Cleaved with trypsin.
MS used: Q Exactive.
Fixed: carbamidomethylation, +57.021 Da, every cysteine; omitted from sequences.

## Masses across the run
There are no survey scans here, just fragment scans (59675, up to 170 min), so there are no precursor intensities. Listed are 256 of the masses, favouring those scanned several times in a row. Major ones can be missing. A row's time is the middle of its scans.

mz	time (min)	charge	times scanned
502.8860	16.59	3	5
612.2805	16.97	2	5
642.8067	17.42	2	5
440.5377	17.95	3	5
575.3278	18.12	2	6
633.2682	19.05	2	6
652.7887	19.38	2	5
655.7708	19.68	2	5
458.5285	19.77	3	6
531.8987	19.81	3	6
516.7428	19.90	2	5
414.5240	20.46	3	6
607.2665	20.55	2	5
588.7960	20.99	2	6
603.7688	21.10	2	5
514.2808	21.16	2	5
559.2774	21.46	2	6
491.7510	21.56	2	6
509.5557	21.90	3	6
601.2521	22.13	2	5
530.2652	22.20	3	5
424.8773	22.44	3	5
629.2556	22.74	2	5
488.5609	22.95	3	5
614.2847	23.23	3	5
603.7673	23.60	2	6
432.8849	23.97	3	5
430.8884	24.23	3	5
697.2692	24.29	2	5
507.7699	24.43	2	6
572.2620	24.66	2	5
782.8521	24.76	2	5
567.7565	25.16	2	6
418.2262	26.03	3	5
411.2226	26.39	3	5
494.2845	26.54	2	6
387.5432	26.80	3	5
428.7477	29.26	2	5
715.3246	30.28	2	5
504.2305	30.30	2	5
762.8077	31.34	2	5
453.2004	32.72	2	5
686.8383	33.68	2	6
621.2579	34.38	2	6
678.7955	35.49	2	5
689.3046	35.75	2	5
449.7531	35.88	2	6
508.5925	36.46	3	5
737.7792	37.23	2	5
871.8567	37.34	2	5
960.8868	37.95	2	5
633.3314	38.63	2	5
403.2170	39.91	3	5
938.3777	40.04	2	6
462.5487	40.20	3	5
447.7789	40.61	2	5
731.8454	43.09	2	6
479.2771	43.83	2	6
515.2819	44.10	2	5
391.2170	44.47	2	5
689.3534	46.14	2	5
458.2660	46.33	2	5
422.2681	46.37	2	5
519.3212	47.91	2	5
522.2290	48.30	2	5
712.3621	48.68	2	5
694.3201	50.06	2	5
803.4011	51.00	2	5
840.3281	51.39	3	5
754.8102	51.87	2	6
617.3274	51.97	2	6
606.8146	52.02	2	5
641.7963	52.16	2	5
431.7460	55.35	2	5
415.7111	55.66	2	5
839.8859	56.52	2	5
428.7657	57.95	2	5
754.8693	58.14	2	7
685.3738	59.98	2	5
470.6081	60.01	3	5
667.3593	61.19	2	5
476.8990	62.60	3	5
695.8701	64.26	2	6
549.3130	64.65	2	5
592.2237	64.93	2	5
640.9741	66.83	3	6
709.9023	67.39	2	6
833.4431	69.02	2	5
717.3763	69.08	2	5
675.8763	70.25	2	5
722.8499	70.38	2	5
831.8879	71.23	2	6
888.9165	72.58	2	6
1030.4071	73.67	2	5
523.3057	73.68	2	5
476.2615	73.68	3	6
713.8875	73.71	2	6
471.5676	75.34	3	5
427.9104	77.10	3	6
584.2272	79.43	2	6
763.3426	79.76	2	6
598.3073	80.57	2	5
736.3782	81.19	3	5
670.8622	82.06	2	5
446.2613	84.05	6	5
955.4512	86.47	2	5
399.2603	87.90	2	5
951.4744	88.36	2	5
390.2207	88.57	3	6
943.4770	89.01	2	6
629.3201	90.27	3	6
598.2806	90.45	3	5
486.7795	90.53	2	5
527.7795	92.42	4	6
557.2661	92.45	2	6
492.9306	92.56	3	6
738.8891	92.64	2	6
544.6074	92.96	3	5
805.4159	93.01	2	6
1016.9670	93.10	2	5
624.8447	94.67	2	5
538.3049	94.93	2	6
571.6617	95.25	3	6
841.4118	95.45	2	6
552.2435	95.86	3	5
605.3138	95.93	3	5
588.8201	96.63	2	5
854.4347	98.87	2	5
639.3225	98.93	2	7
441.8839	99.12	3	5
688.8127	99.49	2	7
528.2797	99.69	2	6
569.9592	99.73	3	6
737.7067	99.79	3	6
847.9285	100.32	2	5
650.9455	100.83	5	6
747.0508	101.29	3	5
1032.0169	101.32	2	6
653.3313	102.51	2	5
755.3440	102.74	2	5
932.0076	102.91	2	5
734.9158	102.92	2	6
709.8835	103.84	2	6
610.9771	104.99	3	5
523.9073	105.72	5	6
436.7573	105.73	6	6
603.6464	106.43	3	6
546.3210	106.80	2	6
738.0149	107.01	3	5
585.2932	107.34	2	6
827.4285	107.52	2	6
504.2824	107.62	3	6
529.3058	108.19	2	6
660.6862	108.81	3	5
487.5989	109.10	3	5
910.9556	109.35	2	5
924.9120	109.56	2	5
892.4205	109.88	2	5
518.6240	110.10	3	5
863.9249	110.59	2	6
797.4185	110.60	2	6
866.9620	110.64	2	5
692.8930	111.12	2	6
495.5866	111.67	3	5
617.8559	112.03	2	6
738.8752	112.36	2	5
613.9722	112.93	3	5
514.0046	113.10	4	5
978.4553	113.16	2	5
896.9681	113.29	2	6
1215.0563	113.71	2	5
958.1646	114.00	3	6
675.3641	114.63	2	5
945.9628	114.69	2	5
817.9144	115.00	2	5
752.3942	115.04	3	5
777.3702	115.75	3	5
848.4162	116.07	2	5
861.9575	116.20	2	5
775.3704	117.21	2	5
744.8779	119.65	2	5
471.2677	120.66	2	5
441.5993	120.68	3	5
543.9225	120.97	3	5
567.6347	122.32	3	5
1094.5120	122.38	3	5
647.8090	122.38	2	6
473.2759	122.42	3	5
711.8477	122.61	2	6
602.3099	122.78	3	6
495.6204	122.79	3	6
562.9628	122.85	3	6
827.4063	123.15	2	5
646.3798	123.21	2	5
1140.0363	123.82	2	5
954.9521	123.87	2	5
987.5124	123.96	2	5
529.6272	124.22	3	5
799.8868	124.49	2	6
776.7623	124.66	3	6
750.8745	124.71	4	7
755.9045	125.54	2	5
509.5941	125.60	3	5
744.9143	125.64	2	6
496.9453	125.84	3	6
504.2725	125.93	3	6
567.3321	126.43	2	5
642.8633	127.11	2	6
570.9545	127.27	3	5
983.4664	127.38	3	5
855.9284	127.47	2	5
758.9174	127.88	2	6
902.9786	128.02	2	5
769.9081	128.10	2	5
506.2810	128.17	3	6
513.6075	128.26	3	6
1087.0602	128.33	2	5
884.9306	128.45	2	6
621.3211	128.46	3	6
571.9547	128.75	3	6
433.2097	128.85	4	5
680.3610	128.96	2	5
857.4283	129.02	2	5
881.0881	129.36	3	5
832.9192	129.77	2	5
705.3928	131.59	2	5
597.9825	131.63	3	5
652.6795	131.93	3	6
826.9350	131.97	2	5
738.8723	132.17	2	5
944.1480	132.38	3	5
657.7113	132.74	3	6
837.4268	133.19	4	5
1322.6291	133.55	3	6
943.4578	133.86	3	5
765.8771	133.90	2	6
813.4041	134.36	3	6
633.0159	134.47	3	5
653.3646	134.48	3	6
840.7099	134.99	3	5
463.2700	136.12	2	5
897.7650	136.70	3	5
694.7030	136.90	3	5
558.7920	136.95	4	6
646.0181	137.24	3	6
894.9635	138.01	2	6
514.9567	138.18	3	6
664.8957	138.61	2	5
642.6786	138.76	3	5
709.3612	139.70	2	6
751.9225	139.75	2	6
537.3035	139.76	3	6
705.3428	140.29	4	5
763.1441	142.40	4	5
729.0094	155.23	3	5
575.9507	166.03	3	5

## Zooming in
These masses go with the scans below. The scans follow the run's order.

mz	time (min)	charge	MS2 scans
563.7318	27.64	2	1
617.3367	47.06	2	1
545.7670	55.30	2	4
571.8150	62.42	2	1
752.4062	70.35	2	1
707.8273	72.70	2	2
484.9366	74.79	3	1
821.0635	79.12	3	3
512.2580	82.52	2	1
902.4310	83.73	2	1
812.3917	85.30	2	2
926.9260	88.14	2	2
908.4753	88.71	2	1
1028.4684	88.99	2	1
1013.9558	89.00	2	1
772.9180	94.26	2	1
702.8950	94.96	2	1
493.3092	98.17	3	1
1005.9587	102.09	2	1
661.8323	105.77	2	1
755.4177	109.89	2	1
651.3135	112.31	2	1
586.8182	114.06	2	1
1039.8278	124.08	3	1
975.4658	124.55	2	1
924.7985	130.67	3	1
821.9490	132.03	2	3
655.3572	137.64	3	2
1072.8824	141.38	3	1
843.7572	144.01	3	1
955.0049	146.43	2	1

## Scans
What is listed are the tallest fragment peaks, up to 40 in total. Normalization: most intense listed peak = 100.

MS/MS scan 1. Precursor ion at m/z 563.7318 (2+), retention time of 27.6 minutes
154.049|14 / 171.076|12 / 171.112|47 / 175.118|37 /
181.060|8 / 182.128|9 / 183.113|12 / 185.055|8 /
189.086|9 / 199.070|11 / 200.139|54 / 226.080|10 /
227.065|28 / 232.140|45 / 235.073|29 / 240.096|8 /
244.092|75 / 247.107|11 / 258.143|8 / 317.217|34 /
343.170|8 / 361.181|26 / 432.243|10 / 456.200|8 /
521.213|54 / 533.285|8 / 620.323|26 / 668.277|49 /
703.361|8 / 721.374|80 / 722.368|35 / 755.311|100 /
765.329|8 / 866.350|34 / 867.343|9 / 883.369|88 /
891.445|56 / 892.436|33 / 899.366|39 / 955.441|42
Ranked matches:
- DQQSFCEGR [99%]
Identified fragments: 175.118 -> y1; 226.080 -> b2-H2O; 227.065 -> b2-NH3; 232.140 -> y2; 244.092 -> b2; 343.170 -> y3-H2O; 361.181 -> y3; 521.213 -> y4; 668.277 -> y5; 755.311 -> y6; 866.350 -> y7-NH3; 883.369 -> y7

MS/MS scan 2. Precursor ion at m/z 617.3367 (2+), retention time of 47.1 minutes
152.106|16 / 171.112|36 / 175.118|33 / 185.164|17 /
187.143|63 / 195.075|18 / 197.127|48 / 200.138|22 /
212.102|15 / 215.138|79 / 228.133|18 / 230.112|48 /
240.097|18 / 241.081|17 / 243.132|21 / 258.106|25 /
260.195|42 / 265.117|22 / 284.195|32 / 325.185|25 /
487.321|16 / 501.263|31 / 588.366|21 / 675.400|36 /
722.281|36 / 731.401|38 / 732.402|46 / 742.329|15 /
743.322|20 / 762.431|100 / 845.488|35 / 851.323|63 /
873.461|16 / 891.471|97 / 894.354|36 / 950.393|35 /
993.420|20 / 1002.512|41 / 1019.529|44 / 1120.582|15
Ranked matches:
- LTQESSTNIIK [99%]
Identified fragments: 187.143 -> a2; 197.127 -> b2-H2O; 200.138 -> int(NI-CO); 212.102 -> int(TQ-H2O); 215.138 -> b2; 228.133 -> int(NI); 230.112 -> int(TQ); 240.097 -> int(QE-H2O); 258.106 -> int(QE); 260.195 -> y2; 325.185 -> b3-H2O; 487.321 -> y4; 501.263 -> y9-H2O(2+); 588.366 -> y5; 675.400 -> y6; 762.431 -> y7; 873.461 -> y8-H2O; 891.471 -> y8; 1002.512 -> y9-NH3; 1019.529 -> y9; 1120.582 -> y10

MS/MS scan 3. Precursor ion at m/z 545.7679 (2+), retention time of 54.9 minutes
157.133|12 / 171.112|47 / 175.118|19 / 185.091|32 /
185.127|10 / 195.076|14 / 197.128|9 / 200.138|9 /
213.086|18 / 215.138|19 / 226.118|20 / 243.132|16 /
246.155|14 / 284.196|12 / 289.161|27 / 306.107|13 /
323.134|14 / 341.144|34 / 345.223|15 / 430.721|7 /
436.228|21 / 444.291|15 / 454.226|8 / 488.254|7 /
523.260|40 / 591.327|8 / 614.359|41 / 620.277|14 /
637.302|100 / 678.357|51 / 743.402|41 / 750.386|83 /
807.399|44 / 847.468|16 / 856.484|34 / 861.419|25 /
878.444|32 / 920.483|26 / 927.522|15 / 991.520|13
Ranked matches:
- DPQLNSFGGR [99%]
Identified fragments: 175.118 -> y1; 185.091 -> a2; 195.076 -> b2-H2O; 213.086 -> b2; 226.118 -> int(PQ); 289.161 -> y3; 323.134 -> b3-H2O; 341.144 -> b3; 430.721 -> y8-H2O(2+); 436.228 -> y4; 454.226 -> b4; 488.254 -> y9(2+); 523.260 -> y5; 620.277 -> y6-NH3; 637.302 -> y6; 750.386 -> y7; 861.419 -> y8-NH3; 878.444 -> y8

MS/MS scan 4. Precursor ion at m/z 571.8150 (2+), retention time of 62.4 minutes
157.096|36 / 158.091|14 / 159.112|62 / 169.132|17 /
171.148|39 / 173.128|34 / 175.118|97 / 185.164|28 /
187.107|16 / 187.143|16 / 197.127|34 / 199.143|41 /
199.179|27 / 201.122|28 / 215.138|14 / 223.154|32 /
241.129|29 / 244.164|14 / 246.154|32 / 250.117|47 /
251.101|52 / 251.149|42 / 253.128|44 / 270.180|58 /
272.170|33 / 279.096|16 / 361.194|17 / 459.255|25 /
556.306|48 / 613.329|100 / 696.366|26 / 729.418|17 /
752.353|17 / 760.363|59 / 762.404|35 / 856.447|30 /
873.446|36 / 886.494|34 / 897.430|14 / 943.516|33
Ranked matches:
- GVLLM[Oxidation]GPPGTGK [90%]
Identified fragments: 157.096 -> b2; 187.107 -> y2-NH3; 270.180 -> b3; 459.255 -> y5; 556.306 -> y6; 613.329 -> y7; 696.366 -> y8-CH4SO; 760.363 -> y8; 873.446 -> y9

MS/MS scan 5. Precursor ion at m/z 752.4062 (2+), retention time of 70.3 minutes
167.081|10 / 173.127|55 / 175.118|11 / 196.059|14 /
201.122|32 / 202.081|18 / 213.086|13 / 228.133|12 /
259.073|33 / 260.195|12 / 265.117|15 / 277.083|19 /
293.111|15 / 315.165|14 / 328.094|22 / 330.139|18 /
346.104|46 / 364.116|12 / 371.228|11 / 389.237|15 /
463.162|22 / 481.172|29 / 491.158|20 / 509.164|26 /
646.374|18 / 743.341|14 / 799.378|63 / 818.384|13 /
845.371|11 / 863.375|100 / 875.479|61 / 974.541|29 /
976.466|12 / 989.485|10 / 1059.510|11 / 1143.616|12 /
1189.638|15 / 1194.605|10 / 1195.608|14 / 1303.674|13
Ranked matches:
- SINSQVTQSAVELK [99%]
Identified fragments: 173.127 -> a2; 201.122 -> b2; 260.195 -> y2; 315.165 -> b3; 330.139 -> int(NSQ); 371.228 -> y3-H2O; 389.237 -> y3; 646.374 -> y6; 875.479 -> y8; 974.541 -> y9; 1189.638 -> y11; 1303.674 -> y12

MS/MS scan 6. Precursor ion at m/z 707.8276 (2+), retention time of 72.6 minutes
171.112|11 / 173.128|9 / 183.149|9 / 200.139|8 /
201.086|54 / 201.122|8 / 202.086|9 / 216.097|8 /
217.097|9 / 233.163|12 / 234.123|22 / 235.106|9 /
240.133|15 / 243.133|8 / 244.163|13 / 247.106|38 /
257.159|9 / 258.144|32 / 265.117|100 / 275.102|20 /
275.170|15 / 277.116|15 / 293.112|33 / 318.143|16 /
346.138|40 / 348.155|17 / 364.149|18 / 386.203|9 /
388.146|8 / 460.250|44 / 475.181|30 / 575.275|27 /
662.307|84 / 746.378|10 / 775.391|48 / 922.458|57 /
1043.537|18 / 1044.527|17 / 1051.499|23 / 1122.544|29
Ranked matches:
- EYAEFLSDGQQK [99%]
Identified fragments: 173.128 -> int(LS-CO); 201.086 -> int(AE); 201.122 -> int(LS); 235.106 -> int(YA); 257.159 -> y2-H2O; 258.144 -> y2-NH3; 265.117 -> a2; 275.102 -> b2-H2O; 275.170 -> y2; 277.116 -> int(EF); 293.112 -> b2; 346.138 -> b3-H2O; 348.155 -> int(AEF); 364.149 -> b3; 386.203 -> y3-NH3; 388.146 -> int(SDGQ); 460.250 -> y4; 475.181 -> b4-H2O; 575.275 -> y5; 662.307 -> y6; 775.391 -> y7; 922.458 -> y8; 1051.499 -> y9; 1122.544 -> y10

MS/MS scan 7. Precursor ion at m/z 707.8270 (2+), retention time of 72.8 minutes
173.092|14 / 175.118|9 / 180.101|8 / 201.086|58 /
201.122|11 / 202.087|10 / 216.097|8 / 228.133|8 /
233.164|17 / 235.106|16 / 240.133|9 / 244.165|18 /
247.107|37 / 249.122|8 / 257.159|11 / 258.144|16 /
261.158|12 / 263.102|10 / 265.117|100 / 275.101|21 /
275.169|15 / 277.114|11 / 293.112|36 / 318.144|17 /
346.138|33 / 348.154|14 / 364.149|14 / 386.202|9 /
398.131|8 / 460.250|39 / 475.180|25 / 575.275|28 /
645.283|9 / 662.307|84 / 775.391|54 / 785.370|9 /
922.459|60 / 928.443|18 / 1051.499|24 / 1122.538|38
The same precursor as scan 6 and at about the same time. Shared peaks include scan 6's y2, y4, y5, y6, y7, y8, y9 and y10.
Ranked matches:
- EYAEFLSDGQQK [99%]
Identified fragments: 173.092 -> int(AE-CO); 201.086 -> int(AE); 201.122 -> int(LS); 233.164 -> int(FL-CO); 235.106 -> int(YA); 257.159 -> y2-H2O; 258.144 -> y2-NH3; 261.158 -> int(FL); 265.117 -> a2; 275.101 -> b2-H2O; 275.169 -> y2; 293.112 -> b2; 346.138 -> b3-H2O; 348.154 -> int(AEF); 364.149 -> b3; 386.202 -> y3-NH3; 460.250 -> y4; 475.180 -> b4-H2O; 575.275 -> y5; 645.283 -> y6-NH3; 662.307 -> y6; 775.391 -> y7; 922.459 -> y8; 1051.499 -> y9; 1122.538 -> y10

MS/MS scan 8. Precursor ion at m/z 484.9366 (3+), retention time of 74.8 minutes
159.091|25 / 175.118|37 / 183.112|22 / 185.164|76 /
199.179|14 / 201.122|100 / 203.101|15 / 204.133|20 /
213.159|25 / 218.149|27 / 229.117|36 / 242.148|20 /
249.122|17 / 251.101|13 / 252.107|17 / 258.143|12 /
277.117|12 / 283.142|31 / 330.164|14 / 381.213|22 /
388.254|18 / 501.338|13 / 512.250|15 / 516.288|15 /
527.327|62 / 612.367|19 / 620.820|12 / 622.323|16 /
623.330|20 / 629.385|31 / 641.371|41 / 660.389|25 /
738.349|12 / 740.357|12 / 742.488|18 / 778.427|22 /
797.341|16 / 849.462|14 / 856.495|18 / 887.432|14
Ranked matches:
- VILDYAHNPAAIR [99%]
Identified fragments: 175.118 -> y1; 185.164 -> a2; 213.159 -> b2; 527.327 -> y5; 620.820 -> y11(2+); 641.371 -> y6; 778.427 -> y7; 849.462 -> y8

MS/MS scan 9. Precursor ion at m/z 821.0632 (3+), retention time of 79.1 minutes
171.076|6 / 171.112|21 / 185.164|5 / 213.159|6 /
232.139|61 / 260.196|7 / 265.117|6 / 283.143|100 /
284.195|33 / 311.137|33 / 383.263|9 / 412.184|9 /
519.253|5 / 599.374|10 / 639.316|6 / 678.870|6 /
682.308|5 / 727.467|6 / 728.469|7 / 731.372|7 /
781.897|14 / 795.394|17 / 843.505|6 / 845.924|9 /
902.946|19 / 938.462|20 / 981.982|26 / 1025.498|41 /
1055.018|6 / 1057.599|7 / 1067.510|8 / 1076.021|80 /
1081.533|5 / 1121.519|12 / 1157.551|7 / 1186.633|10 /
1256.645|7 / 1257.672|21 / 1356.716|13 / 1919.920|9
Ranked matches:
- FYTSSANQTALRPNDLYATDGR [99%]
Identified fragments: 232.139 -> y2; 265.117 -> int(YT); 283.143 -> a2; 311.137 -> b2; 412.184 -> b3; 519.253 -> y5; 639.316 -> y11(2+); 682.308 -> y6; 731.372 -> y13(2+); 781.897 -> y14(2+); 795.394 -> y7; 845.924 -> y15(2+); 902.946 -> y16(2+); 938.462 -> y17(2+); 981.982 -> y18(2+); 1025.498 -> y19(2+); 1067.510 -> y20-NH3(2+); 1076.021 -> y20(2+); 1121.519 -> y10; 1157.551 -> y21(2+)

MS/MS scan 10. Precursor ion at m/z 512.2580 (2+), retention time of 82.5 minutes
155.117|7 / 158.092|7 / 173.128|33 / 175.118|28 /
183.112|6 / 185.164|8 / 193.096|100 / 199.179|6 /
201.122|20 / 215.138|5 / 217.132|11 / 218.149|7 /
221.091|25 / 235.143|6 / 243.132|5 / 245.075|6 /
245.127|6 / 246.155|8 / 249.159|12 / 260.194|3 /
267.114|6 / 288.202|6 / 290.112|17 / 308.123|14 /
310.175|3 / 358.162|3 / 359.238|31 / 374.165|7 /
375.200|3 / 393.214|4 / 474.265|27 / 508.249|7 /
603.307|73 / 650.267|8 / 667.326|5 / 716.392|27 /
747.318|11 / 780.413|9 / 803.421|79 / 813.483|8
Ranked matches:
- GYSIEDLAR [99%]
Identified fragments: 158.092 -> y1-NH3; 173.128 -> int(SI-CO); 175.118 -> y1; 183.112 -> int(SI-H2O); 193.096 -> a2; 201.122 -> int(SI); 215.138 -> int(IE-CO); 221.091 -> b2; 243.132 -> int(IE); 245.075 -> int(ED); 246.155 -> y2; 290.112 -> b3-H2O; 308.123 -> b3; 358.162 -> int(IED); 359.238 -> y3; 393.214 -> y7-H2O(2+); 474.265 -> y4; 603.307 -> y5; 716.392 -> y6; 803.421 -> y7

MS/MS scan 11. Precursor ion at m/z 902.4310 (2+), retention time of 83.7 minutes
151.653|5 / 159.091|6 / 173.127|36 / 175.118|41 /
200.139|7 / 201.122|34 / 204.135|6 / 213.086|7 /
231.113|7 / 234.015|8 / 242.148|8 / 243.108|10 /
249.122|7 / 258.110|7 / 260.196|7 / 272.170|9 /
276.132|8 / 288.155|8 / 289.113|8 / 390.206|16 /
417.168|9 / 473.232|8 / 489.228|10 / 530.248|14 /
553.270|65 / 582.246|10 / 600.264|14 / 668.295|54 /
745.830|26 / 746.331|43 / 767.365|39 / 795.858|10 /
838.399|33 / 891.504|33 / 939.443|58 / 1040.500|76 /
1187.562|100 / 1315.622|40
Ranked matches:
- SLSSNQFTTAVDYGSAR [99%]
Identified fragments: 173.127 -> a2; 175.118 -> y1; 201.122 -> b2; 231.113 -> int(FT-H2O); 243.108 -> int(NQ); 249.122 -> int(FT); 276.132 -> int(QF); 288.155 -> b3; 289.113 -> int(SSN); 390.206 -> y4; 417.168 -> int(SSNQ); 489.228 -> b5; 553.270 -> y5; 600.264 -> b6-NH3; 668.295 -> y6; 767.365 -> y7; 838.399 -> y8; 939.443 -> y9; 1040.500 -> y10; 1187.562 -> y11; 1315.622 -> y12

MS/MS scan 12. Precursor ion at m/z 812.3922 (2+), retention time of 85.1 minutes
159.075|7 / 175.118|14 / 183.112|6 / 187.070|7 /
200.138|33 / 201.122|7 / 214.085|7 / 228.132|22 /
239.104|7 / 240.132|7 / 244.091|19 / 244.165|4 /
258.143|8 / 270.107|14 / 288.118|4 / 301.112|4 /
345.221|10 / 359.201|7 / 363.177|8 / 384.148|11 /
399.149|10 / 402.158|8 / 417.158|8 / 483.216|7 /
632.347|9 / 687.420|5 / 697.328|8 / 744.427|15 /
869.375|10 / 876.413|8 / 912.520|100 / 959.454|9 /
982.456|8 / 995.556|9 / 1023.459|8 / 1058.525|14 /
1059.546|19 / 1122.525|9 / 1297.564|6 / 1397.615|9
Ranked matches:
- DATEFM[Oxidation]PAGGTAIGIR picked at isotope +1 [99%]
Identified fragments: 159.075 -> a2; 175.118 -> y1; 187.070 -> b2; 270.107 -> b3-H2O; 288.118 -> b3; 345.221 -> y3; 399.149 -> b4-H2O; 417.158 -> b4; 744.427 -> y8; 912.520 -> y10; 995.556 -> y11-CH4SO; 1059.546 -> y11

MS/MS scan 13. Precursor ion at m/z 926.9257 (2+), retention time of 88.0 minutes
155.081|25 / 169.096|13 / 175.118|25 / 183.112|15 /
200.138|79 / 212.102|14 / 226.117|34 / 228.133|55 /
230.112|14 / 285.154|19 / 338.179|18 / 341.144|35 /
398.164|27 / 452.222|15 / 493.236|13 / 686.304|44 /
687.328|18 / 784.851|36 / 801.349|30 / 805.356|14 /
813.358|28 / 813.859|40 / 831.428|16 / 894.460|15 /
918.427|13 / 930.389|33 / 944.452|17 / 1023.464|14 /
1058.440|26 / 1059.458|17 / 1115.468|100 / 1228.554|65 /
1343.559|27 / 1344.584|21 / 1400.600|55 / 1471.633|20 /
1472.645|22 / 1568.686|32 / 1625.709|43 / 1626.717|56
Ranked matches:
- NIGPAGDLGQEDSFNYR [99%]
Identified fragments: 155.081 -> int(GP); 169.096 -> int(PA); 175.118 -> y1; 200.138 -> a2; 226.117 -> int(GPA); 228.133 -> b2; 285.154 -> b3; 338.179 -> y2; 341.144 -> int(PAGD); 452.222 -> y3; 493.236 -> b6-NH3; 784.851 -> y14(2+); 801.349 -> y6; 813.358 -> y15(2+); 813.859 -> y15(2+) M+1; 930.389 -> y7; 1058.440 -> y8; 1115.468 -> y9; 1228.554 -> y10; 1400.600 -> y12; 1471.633 -> y13; 1472.645 -> y13 M+1; 1568.686 -> y14; 1625.709 -> y15; 1626.717 -> y15 M+1

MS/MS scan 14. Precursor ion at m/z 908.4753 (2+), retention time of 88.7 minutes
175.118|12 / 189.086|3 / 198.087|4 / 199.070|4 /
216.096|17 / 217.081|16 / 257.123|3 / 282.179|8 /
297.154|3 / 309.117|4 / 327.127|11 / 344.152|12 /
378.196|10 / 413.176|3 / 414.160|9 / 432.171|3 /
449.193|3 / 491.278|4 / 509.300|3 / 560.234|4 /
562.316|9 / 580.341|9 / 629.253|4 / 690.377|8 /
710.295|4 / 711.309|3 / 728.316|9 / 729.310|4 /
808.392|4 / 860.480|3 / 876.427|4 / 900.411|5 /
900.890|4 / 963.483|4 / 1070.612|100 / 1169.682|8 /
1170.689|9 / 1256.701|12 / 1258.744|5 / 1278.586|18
Ranked matches:
- SESQQSVPLAVQAISGSK [99%]
Identified fragments: 189.086 -> a2; 198.087 -> int(SQ-H2O); 199.070 -> b2-H2O; 216.096 -> int(SQ); 217.081 -> b2; 257.123 -> int(QQ); 282.179 -> int(PLA); 344.152 -> int(SQQ); 378.196 -> y4; 414.160 -> b4-H2O; 432.171 -> b4; 491.278 -> y5; 560.234 -> b5; 562.316 -> y6; 580.341 -> int(PLAVQA); 629.253 -> b6-H2O; 690.377 -> y7; 728.316 -> b7-H2O; 860.480 -> y9; 1070.612 -> y11; 1169.682 -> y12; 1170.689 -> y12 M+1

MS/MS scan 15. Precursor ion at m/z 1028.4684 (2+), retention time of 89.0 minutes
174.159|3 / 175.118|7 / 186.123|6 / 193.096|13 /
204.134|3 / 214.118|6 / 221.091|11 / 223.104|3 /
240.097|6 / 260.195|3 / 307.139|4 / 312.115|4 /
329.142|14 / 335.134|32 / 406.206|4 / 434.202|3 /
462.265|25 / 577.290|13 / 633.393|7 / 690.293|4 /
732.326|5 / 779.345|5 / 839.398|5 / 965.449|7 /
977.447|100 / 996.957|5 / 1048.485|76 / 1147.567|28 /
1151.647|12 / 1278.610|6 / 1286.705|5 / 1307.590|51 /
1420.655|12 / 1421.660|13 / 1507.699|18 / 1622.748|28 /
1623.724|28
Ranked matches:
- GYNVDSLCVAPTSDDSLSR [99%]
Identified fragments: 175.118 -> y1; 186.123 -> int(NV-CO); 193.096 -> a2; 214.118 -> int(NV); 221.091 -> b2; 307.139 -> a3; 329.142 -> int(NVD); 335.134 -> b3; 406.206 -> a4; 434.202 -> b4; 462.265 -> y4; 577.290 -> y5; 779.345 -> y7; 977.447 -> y9; 1048.485 -> y10; 1147.567 -> y11; 1307.590 -> y12; 1420.655 -> y13; 1421.660 -> y13 M+1; 1507.699 -> y14

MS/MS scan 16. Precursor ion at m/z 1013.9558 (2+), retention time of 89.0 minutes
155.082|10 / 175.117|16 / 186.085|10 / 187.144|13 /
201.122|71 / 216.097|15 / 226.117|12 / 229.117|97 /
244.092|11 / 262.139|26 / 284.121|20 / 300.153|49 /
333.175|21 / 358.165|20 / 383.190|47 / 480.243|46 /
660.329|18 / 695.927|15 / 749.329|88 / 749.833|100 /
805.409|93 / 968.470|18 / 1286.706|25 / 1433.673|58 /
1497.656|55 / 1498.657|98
Ranked matches:
- DIATEPGNNM[Oxidation]YPEVFADK [90%]
Identified fragments: 155.082 -> int(PG); 201.122 -> a2; 229.117 -> b2; 262.139 -> y2; 284.121 -> int(EPG); 300.153 -> b3; 333.175 -> y3; 383.190 -> b4-H2O; 480.243 -> y4; 749.329 -> y13(2+); 749.833 -> y13(2+) M+1; 805.409 -> y7; 968.470 -> y8; 1497.656 -> y13; 1498.657 -> y13 M+1

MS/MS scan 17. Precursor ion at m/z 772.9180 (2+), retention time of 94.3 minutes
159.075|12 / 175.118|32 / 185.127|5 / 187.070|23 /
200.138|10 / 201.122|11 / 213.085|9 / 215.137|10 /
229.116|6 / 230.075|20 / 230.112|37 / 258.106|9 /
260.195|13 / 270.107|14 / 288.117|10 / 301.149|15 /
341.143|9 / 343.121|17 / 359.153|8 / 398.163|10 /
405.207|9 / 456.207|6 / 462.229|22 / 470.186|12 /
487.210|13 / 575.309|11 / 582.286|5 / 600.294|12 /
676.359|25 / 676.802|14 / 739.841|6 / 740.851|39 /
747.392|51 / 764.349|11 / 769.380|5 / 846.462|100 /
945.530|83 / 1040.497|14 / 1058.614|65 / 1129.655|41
Ranked matches:
- GETQALVVATLGTER [99%]
Identified fragments: 159.075 -> a2; 175.118 -> y1; 185.127 -> int(AL); 187.070 -> b2; 215.137 -> int(TL); 230.112 -> int(TQ); 270.107 -> b3-H2O; 288.117 -> b3; 301.149 -> int(TQA); 341.143 -> int(ETQ-H2O); 359.153 -> int(ETQ); 398.163 -> b4-H2O; 405.207 -> y3; 462.229 -> y4; 470.186 -> b5-NH3; 487.210 -> b5; 575.309 -> y5; 582.286 -> b6-H2O; 600.294 -> b6; 676.359 -> y6; 747.392 -> y7; 846.462 -> y8; 945.530 -> y9; 1058.614 -> y10; 1129.655 -> y11

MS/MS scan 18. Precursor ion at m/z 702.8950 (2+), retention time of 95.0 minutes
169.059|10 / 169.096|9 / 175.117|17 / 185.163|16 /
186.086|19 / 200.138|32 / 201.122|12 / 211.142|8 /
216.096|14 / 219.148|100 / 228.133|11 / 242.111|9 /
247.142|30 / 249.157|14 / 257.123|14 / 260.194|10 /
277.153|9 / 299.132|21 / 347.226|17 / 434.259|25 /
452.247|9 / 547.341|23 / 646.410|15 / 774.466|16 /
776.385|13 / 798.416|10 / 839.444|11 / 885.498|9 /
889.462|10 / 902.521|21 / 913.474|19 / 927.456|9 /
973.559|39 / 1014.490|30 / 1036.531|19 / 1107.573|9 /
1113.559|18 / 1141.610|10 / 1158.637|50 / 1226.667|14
Ranked matches:
- FVGQAQQVLSSIK [99%]
Identified fragments: 186.086 -> int(GQ); 200.138 -> int(QV-CO); 201.122 -> int(LS); 219.148 -> a2; 228.133 -> int(QV); 247.142 -> b2; 257.123 -> int(QQ); 260.194 -> y2; 347.226 -> y3; 434.259 -> y4; 547.341 -> y5; 646.410 -> y6; 774.466 -> y7; 885.498 -> y8-NH3; 902.521 -> y8; 973.559 -> y9; 1141.610 -> y11-NH3; 1158.637 -> y11

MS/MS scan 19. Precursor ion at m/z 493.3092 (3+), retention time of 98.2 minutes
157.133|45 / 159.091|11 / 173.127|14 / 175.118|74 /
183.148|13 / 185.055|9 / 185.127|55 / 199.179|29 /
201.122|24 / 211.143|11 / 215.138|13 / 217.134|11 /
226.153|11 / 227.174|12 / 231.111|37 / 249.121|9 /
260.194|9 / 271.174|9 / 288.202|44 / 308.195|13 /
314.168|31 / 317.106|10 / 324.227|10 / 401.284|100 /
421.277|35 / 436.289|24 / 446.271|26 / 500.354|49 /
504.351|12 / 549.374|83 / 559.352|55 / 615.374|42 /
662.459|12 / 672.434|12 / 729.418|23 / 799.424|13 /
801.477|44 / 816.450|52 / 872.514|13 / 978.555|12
Ranked matches:
- KPPLLISNDVILR [99%]
Identified fragments: 173.127 -> int(IS-CO); 175.118 -> y1; 183.148 -> int(PL-CO); 199.179 -> int(LL-CO); 201.122 -> int(IS); 211.143 -> int(PL); 226.153 -> b2; 227.174 -> int(LL); 271.174 -> y2-NH3; 288.202 -> y2; 308.195 -> y5(2+); 317.106 -> int(SND); 324.227 -> int(PLL); 401.284 -> y3; 421.277 -> int(PPLL); 436.289 -> b4; 500.354 -> y4; 549.374 -> b5; 615.374 -> y5; 662.459 -> b6; 729.418 -> y6; 799.424 -> y7-NH3; 816.450 -> y7; 978.555 -> b9

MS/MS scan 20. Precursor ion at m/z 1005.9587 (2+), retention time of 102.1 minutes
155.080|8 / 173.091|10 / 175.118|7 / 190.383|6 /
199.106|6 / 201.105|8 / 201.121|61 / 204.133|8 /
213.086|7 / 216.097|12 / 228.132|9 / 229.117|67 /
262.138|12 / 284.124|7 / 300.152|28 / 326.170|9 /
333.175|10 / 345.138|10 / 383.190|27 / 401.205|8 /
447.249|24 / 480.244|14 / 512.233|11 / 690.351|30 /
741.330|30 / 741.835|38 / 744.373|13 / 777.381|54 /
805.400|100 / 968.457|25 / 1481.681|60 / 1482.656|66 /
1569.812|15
Against scan 16, this peptide measures about 15.99 Da lighter. Recurring here: scan 16's b2, b3, y2, y3, y4, y7 and y8. Moved by the same mass, divided by the ion's charge: that scan's y13 to 1481.681, y13(2+) to 741.330.
Ranked matches:
- DIATEPGNNMYPEVFADK [99%]
Identified fragments: 155.080 -> int(PG); 173.091 -> int(AT); 201.121 -> a2; 229.117 -> b2; 262.138 -> y2; 284.124 -> int(EPG); 300.152 -> b3; 326.170 -> int(PEV); 333.175 -> y3; 383.190 -> b4-H2O; 401.205 -> b4; 480.244 -> y4; 512.233 -> b5-H2O; 690.351 -> y6-H2O; 741.330 -> y13(2+); 741.835 -> y13(2+) M+1; 805.400 -> y7; 968.457 -> y8; 1481.681 -> y13

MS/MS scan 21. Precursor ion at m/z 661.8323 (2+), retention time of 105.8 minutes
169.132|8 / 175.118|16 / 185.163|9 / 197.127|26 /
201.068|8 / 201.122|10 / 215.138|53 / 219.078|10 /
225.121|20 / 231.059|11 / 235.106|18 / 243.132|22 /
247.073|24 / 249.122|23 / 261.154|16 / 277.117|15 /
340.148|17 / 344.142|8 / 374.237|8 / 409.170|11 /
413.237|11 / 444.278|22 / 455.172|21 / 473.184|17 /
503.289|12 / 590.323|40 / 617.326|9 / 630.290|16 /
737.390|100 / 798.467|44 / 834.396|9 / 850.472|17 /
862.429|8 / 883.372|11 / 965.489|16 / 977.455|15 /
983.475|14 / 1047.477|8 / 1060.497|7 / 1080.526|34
Ranked matches:
- ELDDIFSSQIR [99%]
Identified fragments: 175.118 -> y1; 215.138 -> a2; 225.121 -> b2-H2O; 231.059 -> int(DD); 235.106 -> int(FS); 243.132 -> b2; 340.148 -> b3-H2O; 344.142 -> int(LDD); 455.172 -> b4-H2O; 473.184 -> b4; 503.289 -> y4; 590.323 -> y5; 737.390 -> y6; 850.472 -> y7; 965.489 -> y8; 1080.526 -> y9

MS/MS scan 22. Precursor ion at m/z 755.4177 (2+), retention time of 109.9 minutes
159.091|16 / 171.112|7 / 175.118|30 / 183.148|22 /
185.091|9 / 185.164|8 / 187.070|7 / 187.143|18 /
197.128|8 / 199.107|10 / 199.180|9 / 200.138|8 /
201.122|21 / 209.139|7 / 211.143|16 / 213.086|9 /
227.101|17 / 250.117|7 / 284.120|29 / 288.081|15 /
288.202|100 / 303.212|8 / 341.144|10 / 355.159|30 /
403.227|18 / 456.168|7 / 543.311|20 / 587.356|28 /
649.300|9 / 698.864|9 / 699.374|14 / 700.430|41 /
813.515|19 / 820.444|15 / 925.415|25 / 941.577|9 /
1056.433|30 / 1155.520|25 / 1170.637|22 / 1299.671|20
Ranked matches:
- LPENDQILAIDLR [99%]
Identified fragments: 175.118 -> y1; 183.148 -> a2; 199.107 -> int(PE-CO); 211.143 -> b2; 227.101 -> int(PE); 288.202 -> y2; 341.144 -> int(PEN); 403.227 -> y3; 456.168 -> int(PEND); 587.356 -> y5; 698.864 -> y12(2+); 700.430 -> y6; 813.515 -> y7; 941.577 -> y8; 1170.637 -> y10; 1299.671 -> y11

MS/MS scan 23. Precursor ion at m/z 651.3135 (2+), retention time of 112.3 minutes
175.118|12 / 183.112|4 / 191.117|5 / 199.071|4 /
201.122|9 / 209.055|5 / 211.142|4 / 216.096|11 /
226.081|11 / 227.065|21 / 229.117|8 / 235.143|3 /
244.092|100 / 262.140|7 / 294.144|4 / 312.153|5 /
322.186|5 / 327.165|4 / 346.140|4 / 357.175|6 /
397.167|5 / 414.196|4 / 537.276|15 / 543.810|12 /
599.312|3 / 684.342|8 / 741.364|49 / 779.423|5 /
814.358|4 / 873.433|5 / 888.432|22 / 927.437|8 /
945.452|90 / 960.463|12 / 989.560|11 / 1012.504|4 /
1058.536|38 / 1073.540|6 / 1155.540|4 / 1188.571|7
Ranked matches:
- DQIGFGFSQFR [90%]
Identified fragments: 175.118 -> y1; 216.096 -> a2; 226.081 -> b2-H2O; 227.065 -> b2-NH3; 244.092 -> b2; 322.186 -> y2; 357.175 -> b3; 397.167 -> b4-NH3; 414.196 -> b4; 537.276 -> y4; 684.342 -> y5; 741.364 -> y6; 888.432 -> y7; 927.437 -> y8-H2O; 945.452 -> y8; 1058.536 -> y9

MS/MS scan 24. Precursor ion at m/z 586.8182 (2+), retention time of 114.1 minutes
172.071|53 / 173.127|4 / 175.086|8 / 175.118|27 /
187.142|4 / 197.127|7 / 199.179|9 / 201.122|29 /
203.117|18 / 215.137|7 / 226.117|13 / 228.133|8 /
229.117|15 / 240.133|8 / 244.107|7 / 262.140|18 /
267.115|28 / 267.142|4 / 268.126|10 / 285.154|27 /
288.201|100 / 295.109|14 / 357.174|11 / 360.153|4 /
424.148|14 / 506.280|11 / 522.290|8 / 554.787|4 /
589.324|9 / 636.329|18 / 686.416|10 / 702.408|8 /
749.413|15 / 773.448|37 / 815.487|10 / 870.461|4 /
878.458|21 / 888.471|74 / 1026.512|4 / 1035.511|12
Ranked matches:
- NGIDSVLADIR [99%]
Identified fragments: 172.071 -> b2; 175.118 -> y1; 201.122 -> int(ID-CO); 229.117 -> int(ID); 267.142 -> b3-H2O; 268.126 -> b3-NH3; 285.154 -> b3; 288.201 -> y2; 686.416 -> y6; 773.448 -> y7; 870.461 -> y8-H2O; 888.471 -> y8

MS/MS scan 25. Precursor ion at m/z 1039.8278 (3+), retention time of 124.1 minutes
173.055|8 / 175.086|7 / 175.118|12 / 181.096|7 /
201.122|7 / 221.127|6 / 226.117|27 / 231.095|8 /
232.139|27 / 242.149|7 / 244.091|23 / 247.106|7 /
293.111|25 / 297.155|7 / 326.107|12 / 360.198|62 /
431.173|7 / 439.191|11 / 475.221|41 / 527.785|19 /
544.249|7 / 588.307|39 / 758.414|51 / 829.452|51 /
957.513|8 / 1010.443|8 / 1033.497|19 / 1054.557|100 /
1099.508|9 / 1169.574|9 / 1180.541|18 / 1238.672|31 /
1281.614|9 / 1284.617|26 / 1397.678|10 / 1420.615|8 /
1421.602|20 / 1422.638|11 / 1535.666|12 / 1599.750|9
Ranked matches:
- FTPTLQM[Oxidation]TYVTEYELDDPQAGIIDGAGR [90%]
Identified fragments: 173.055 -> int(DG); 175.118 -> y1; 201.122 -> int(VT); 221.127 -> a2; 226.117 -> int(PQ); 231.095 -> int(TE); 232.139 -> y2; 242.149 -> int(LQ); 244.091 -> int(DGA); 293.111 -> int(EY); 297.155 -> int(PQA); 360.198 -> y4; 475.221 -> y5; 527.785 -> y11(2+); 588.307 -> y6; 758.414 -> y8; 829.452 -> y9; 957.513 -> y10; 1054.557 -> y11; 1099.508 -> b9; 1169.574 -> y12; 1281.614 -> b11-H2O; 1284.617 -> y13; 1397.678 -> y14

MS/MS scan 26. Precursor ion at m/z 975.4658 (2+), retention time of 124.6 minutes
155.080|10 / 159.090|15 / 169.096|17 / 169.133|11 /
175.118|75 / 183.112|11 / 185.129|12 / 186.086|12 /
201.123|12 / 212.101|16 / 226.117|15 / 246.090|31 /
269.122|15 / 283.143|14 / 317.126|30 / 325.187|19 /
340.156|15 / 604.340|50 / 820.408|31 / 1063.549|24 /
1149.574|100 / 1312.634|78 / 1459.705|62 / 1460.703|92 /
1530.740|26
Ranked matches:
- MNATAFYSEITDLQTSR picked at isotope +2 [99%]
Identified fragments: 175.118 -> y1; 186.086 -> int(NA); 246.090 -> b2; 317.126 -> b3; 604.340 -> y5; 820.408 -> y7; 1149.574 -> y10; 1312.634 -> y11; 1459.705 -> y12; 1460.703 -> y12 M+1; 1530.740 -> y13

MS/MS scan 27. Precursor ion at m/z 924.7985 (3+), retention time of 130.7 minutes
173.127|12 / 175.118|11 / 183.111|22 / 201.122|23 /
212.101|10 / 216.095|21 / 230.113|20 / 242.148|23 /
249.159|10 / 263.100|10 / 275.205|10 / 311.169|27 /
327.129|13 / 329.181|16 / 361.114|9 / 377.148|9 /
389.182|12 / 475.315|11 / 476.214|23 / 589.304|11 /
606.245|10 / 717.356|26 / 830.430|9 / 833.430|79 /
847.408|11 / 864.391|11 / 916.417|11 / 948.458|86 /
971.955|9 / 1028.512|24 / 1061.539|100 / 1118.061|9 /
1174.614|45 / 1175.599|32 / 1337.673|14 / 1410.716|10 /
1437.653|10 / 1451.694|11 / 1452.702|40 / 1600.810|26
Ranked matches:
- VTQM[Oxidation]LQISQQFDYIIDGGEDSLKK [99%]
Identified fragments: 173.127 -> a2; 183.111 -> b2-H2O; 201.122 -> b2; 212.101 -> int(TQ-H2O); 216.095 -> int(SQ); 230.113 -> int(TQ); 242.148 -> int(LQ); 263.100 -> int(FD); 275.205 -> y2; 311.169 -> b3-H2O; 329.181 -> b3; 377.148 -> int(TQM[Oxidation]); 389.182 -> int(QM[Oxidation]L); 475.315 -> y4; 476.214 -> b4; 589.304 -> b5; 717.356 -> b6; 830.430 -> b7; 833.430 -> y8; 948.458 -> y9; 971.955 -> y17(2+); 1028.512 -> y18(2+); 1061.539 -> y10; 1174.614 -> y11; 1337.673 -> y12; 1452.702 -> y13

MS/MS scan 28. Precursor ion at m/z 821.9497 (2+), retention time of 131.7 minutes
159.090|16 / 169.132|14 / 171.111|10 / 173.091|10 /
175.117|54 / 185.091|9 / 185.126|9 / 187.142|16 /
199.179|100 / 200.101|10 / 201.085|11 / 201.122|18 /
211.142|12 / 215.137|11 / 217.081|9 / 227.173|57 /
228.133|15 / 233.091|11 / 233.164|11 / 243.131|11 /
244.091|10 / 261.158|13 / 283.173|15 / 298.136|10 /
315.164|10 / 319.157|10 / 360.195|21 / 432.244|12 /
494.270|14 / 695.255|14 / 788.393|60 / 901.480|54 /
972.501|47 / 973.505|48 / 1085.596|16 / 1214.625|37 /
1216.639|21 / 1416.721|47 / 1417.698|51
Ranked matches:
- VAGSLEIALAALNEDR picked at isotope +1 [99%]
Identified fragments: 171.111 -> b2; 175.117 -> y1; 228.133 -> b3; 315.164 -> b4; 788.393 -> y7; 901.480 -> y8; 972.501 -> y9; 973.505 -> y9 M+1; 1085.596 -> y10; 1214.625 -> y11

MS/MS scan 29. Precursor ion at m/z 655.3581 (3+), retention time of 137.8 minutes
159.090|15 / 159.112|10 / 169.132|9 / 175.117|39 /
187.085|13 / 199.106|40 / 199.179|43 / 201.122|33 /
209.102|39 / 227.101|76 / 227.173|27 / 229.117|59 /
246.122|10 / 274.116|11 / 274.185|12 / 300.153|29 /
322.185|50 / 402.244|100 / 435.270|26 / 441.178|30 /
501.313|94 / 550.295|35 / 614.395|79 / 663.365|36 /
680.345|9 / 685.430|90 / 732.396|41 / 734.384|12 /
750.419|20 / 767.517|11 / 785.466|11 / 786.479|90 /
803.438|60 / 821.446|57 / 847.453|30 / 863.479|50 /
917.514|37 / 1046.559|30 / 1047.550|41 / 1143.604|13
Ranked matches:
- AHLLDLSAPEMTALVGGLR [99%]
Identified fragments: 175.117 -> y1; 199.106 -> int(PE-CO); 199.179 -> int(LL-CO); 201.122 -> int(LS); 209.102 -> b2; 227.101 -> int(PE); 227.173 -> int(LL); 229.117 -> int(LD); 322.185 -> b3; 402.244 -> y4; 435.270 -> b4; 501.313 -> y5; 550.295 -> b5; 614.395 -> y6; 685.430 -> y7; 732.396 -> b7-H2O; 750.419 -> b7; 786.479 -> y8; 803.438 -> b8-H2O; 821.446 -> b8; 917.514 -> y9; 1046.559 -> y10; 1047.550 -> b10; 1143.604 -> y11

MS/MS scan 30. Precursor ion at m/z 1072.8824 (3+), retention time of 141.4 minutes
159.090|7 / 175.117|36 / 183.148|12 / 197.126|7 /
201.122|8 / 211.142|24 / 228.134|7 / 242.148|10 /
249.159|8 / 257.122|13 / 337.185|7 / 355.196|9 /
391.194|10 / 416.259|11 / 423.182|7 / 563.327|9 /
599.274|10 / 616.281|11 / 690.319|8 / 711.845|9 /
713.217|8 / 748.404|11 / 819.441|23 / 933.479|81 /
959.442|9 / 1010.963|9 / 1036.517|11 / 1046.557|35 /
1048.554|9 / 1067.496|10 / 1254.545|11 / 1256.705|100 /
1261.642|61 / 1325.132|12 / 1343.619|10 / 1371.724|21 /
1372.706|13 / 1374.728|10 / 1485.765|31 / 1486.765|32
Ranked matches:
- APSVFMQNGGATSLQQLNDPLINANAFAAVR picked at isotope +1 [80%]
- APSVFMQN[Deamidated]GGATSLQQLNDPLINANAFAAVR [5%]
Identified fragments (best match): 175.117 -> y1; 183.148 -> int(PL-CO); 201.122 -> int(SL); 211.142 -> int(PL); 228.134 -> a3; 242.148 -> int(LQ); 257.122 -> int(QQ); 337.185 -> b4-H2O; 355.196 -> b4; 416.259 -> y4; 563.327 -> y5; 690.319 -> int(PSVFMQ); 748.404 -> y7; 819.441 -> y8; 933.479 -> y9; 1046.557 -> y10; 1256.705 -> y12; 1343.619 -> b14-H2O; 1371.724 -> y13; 1485.765 -> y14; 1486.765 -> y14 M+1

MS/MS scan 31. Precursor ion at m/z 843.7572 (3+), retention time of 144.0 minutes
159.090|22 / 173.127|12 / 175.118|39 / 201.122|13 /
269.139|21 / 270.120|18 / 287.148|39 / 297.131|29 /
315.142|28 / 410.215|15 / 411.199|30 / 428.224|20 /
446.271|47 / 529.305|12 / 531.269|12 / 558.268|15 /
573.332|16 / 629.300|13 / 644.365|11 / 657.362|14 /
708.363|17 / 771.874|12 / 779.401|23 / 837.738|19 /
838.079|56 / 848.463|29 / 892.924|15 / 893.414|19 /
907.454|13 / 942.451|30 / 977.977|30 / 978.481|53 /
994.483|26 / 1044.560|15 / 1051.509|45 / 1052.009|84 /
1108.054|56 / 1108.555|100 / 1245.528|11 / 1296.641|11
Ranked matches: no reliable match

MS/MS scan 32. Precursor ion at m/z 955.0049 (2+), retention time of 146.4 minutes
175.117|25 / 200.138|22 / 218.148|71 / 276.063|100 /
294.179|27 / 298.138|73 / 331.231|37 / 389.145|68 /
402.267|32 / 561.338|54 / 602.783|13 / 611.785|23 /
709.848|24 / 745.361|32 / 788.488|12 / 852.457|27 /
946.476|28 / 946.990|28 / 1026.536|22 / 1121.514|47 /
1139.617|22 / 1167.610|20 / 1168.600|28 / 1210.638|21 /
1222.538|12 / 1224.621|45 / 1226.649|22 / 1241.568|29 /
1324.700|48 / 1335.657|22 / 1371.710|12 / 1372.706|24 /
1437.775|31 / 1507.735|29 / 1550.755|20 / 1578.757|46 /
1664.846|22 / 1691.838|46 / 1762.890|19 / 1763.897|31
Ranked matches:
- ASAGNALNAITDTITAALAK with a sodium ion in place of a proton (+21.982 Da) (unlocalised) [90%]
Identified fragments: 200.138 -> y2-H2O; 218.148 -> y2; 331.231 -> y3; 402.267 -> y4; 788.488 -> y8; 946.476 -> p-NH3(2+); 1026.536 -> y10; 1121.514 -> b12; 1139.617 -> y11; 1210.638 -> y12; 1222.538 -> b13; 1324.700 -> y13; 1335.657 -> b14; 1437.775 -> y14; 1507.735 -> b16; 1578.757 -> b17; 1691.838 -> b18; 1762.890 -> b19; 1763.897 -> b19 M+1

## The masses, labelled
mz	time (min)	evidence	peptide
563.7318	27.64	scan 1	DQQSFCEGR
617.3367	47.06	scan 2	LTQESSTNIIK
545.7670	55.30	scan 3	DPQLNSFGGR
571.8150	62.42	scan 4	GVLLM[Oxidation]GPPGTGK
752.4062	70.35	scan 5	SINSQVTQSAVELK
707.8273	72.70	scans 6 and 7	EYAEFLSDGQQK
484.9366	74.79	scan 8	VILDYAHNPAAIR
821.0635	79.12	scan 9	FYTSSANQTALRPNDLYATDGR
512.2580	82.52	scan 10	GYSIEDLAR
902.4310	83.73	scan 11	SLSSNQFTTAVDYGSAR
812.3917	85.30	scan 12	DATEFM[Oxidation]PAGGTAIGIR picked at isotope +1
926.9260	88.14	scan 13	NIGPAGDLGQEDSFNYR
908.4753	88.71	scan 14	SESQQSVPLAVQAISGSK
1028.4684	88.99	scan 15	GYNVDSLCVAPTSDDSLSR
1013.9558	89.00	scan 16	DIATEPGNNM[Oxidation]YPEVFADK
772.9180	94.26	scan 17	GETQALVVATLGTER
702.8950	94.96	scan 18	FVGQAQQVLSSIK
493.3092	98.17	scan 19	KPPLLISNDVILR
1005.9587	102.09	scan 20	DIATEPGNNMYPEVFADK
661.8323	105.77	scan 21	ELDDIFSSQIR
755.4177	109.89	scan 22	LPENDQILAIDLR
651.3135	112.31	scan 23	DQIGFGFSQFR
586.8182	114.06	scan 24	NGIDSVLADIR
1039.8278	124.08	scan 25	FTPTLQM[Oxidation]TYVTEYELDDPQAGIIDGAGR
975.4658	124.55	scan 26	MNATAFYSEITDLQTSR picked at isotope +2
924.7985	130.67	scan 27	VTQM[Oxidation]LQISQQFDYIIDGGEDSLKK
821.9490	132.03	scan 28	VAGSLEIALAALNEDR picked at isotope +1
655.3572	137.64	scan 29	AHLLDLSAPEMTALVGGLR
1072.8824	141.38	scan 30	APSVFMQNGGATSLQQLNDPLINANAFAAVR picked at isotope +1 (uncertain)
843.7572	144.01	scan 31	unknown
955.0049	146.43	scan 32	ASAGNALNAITDTITAALAK plus a sodium ion in place of a proton (+21.982 Da), site not determined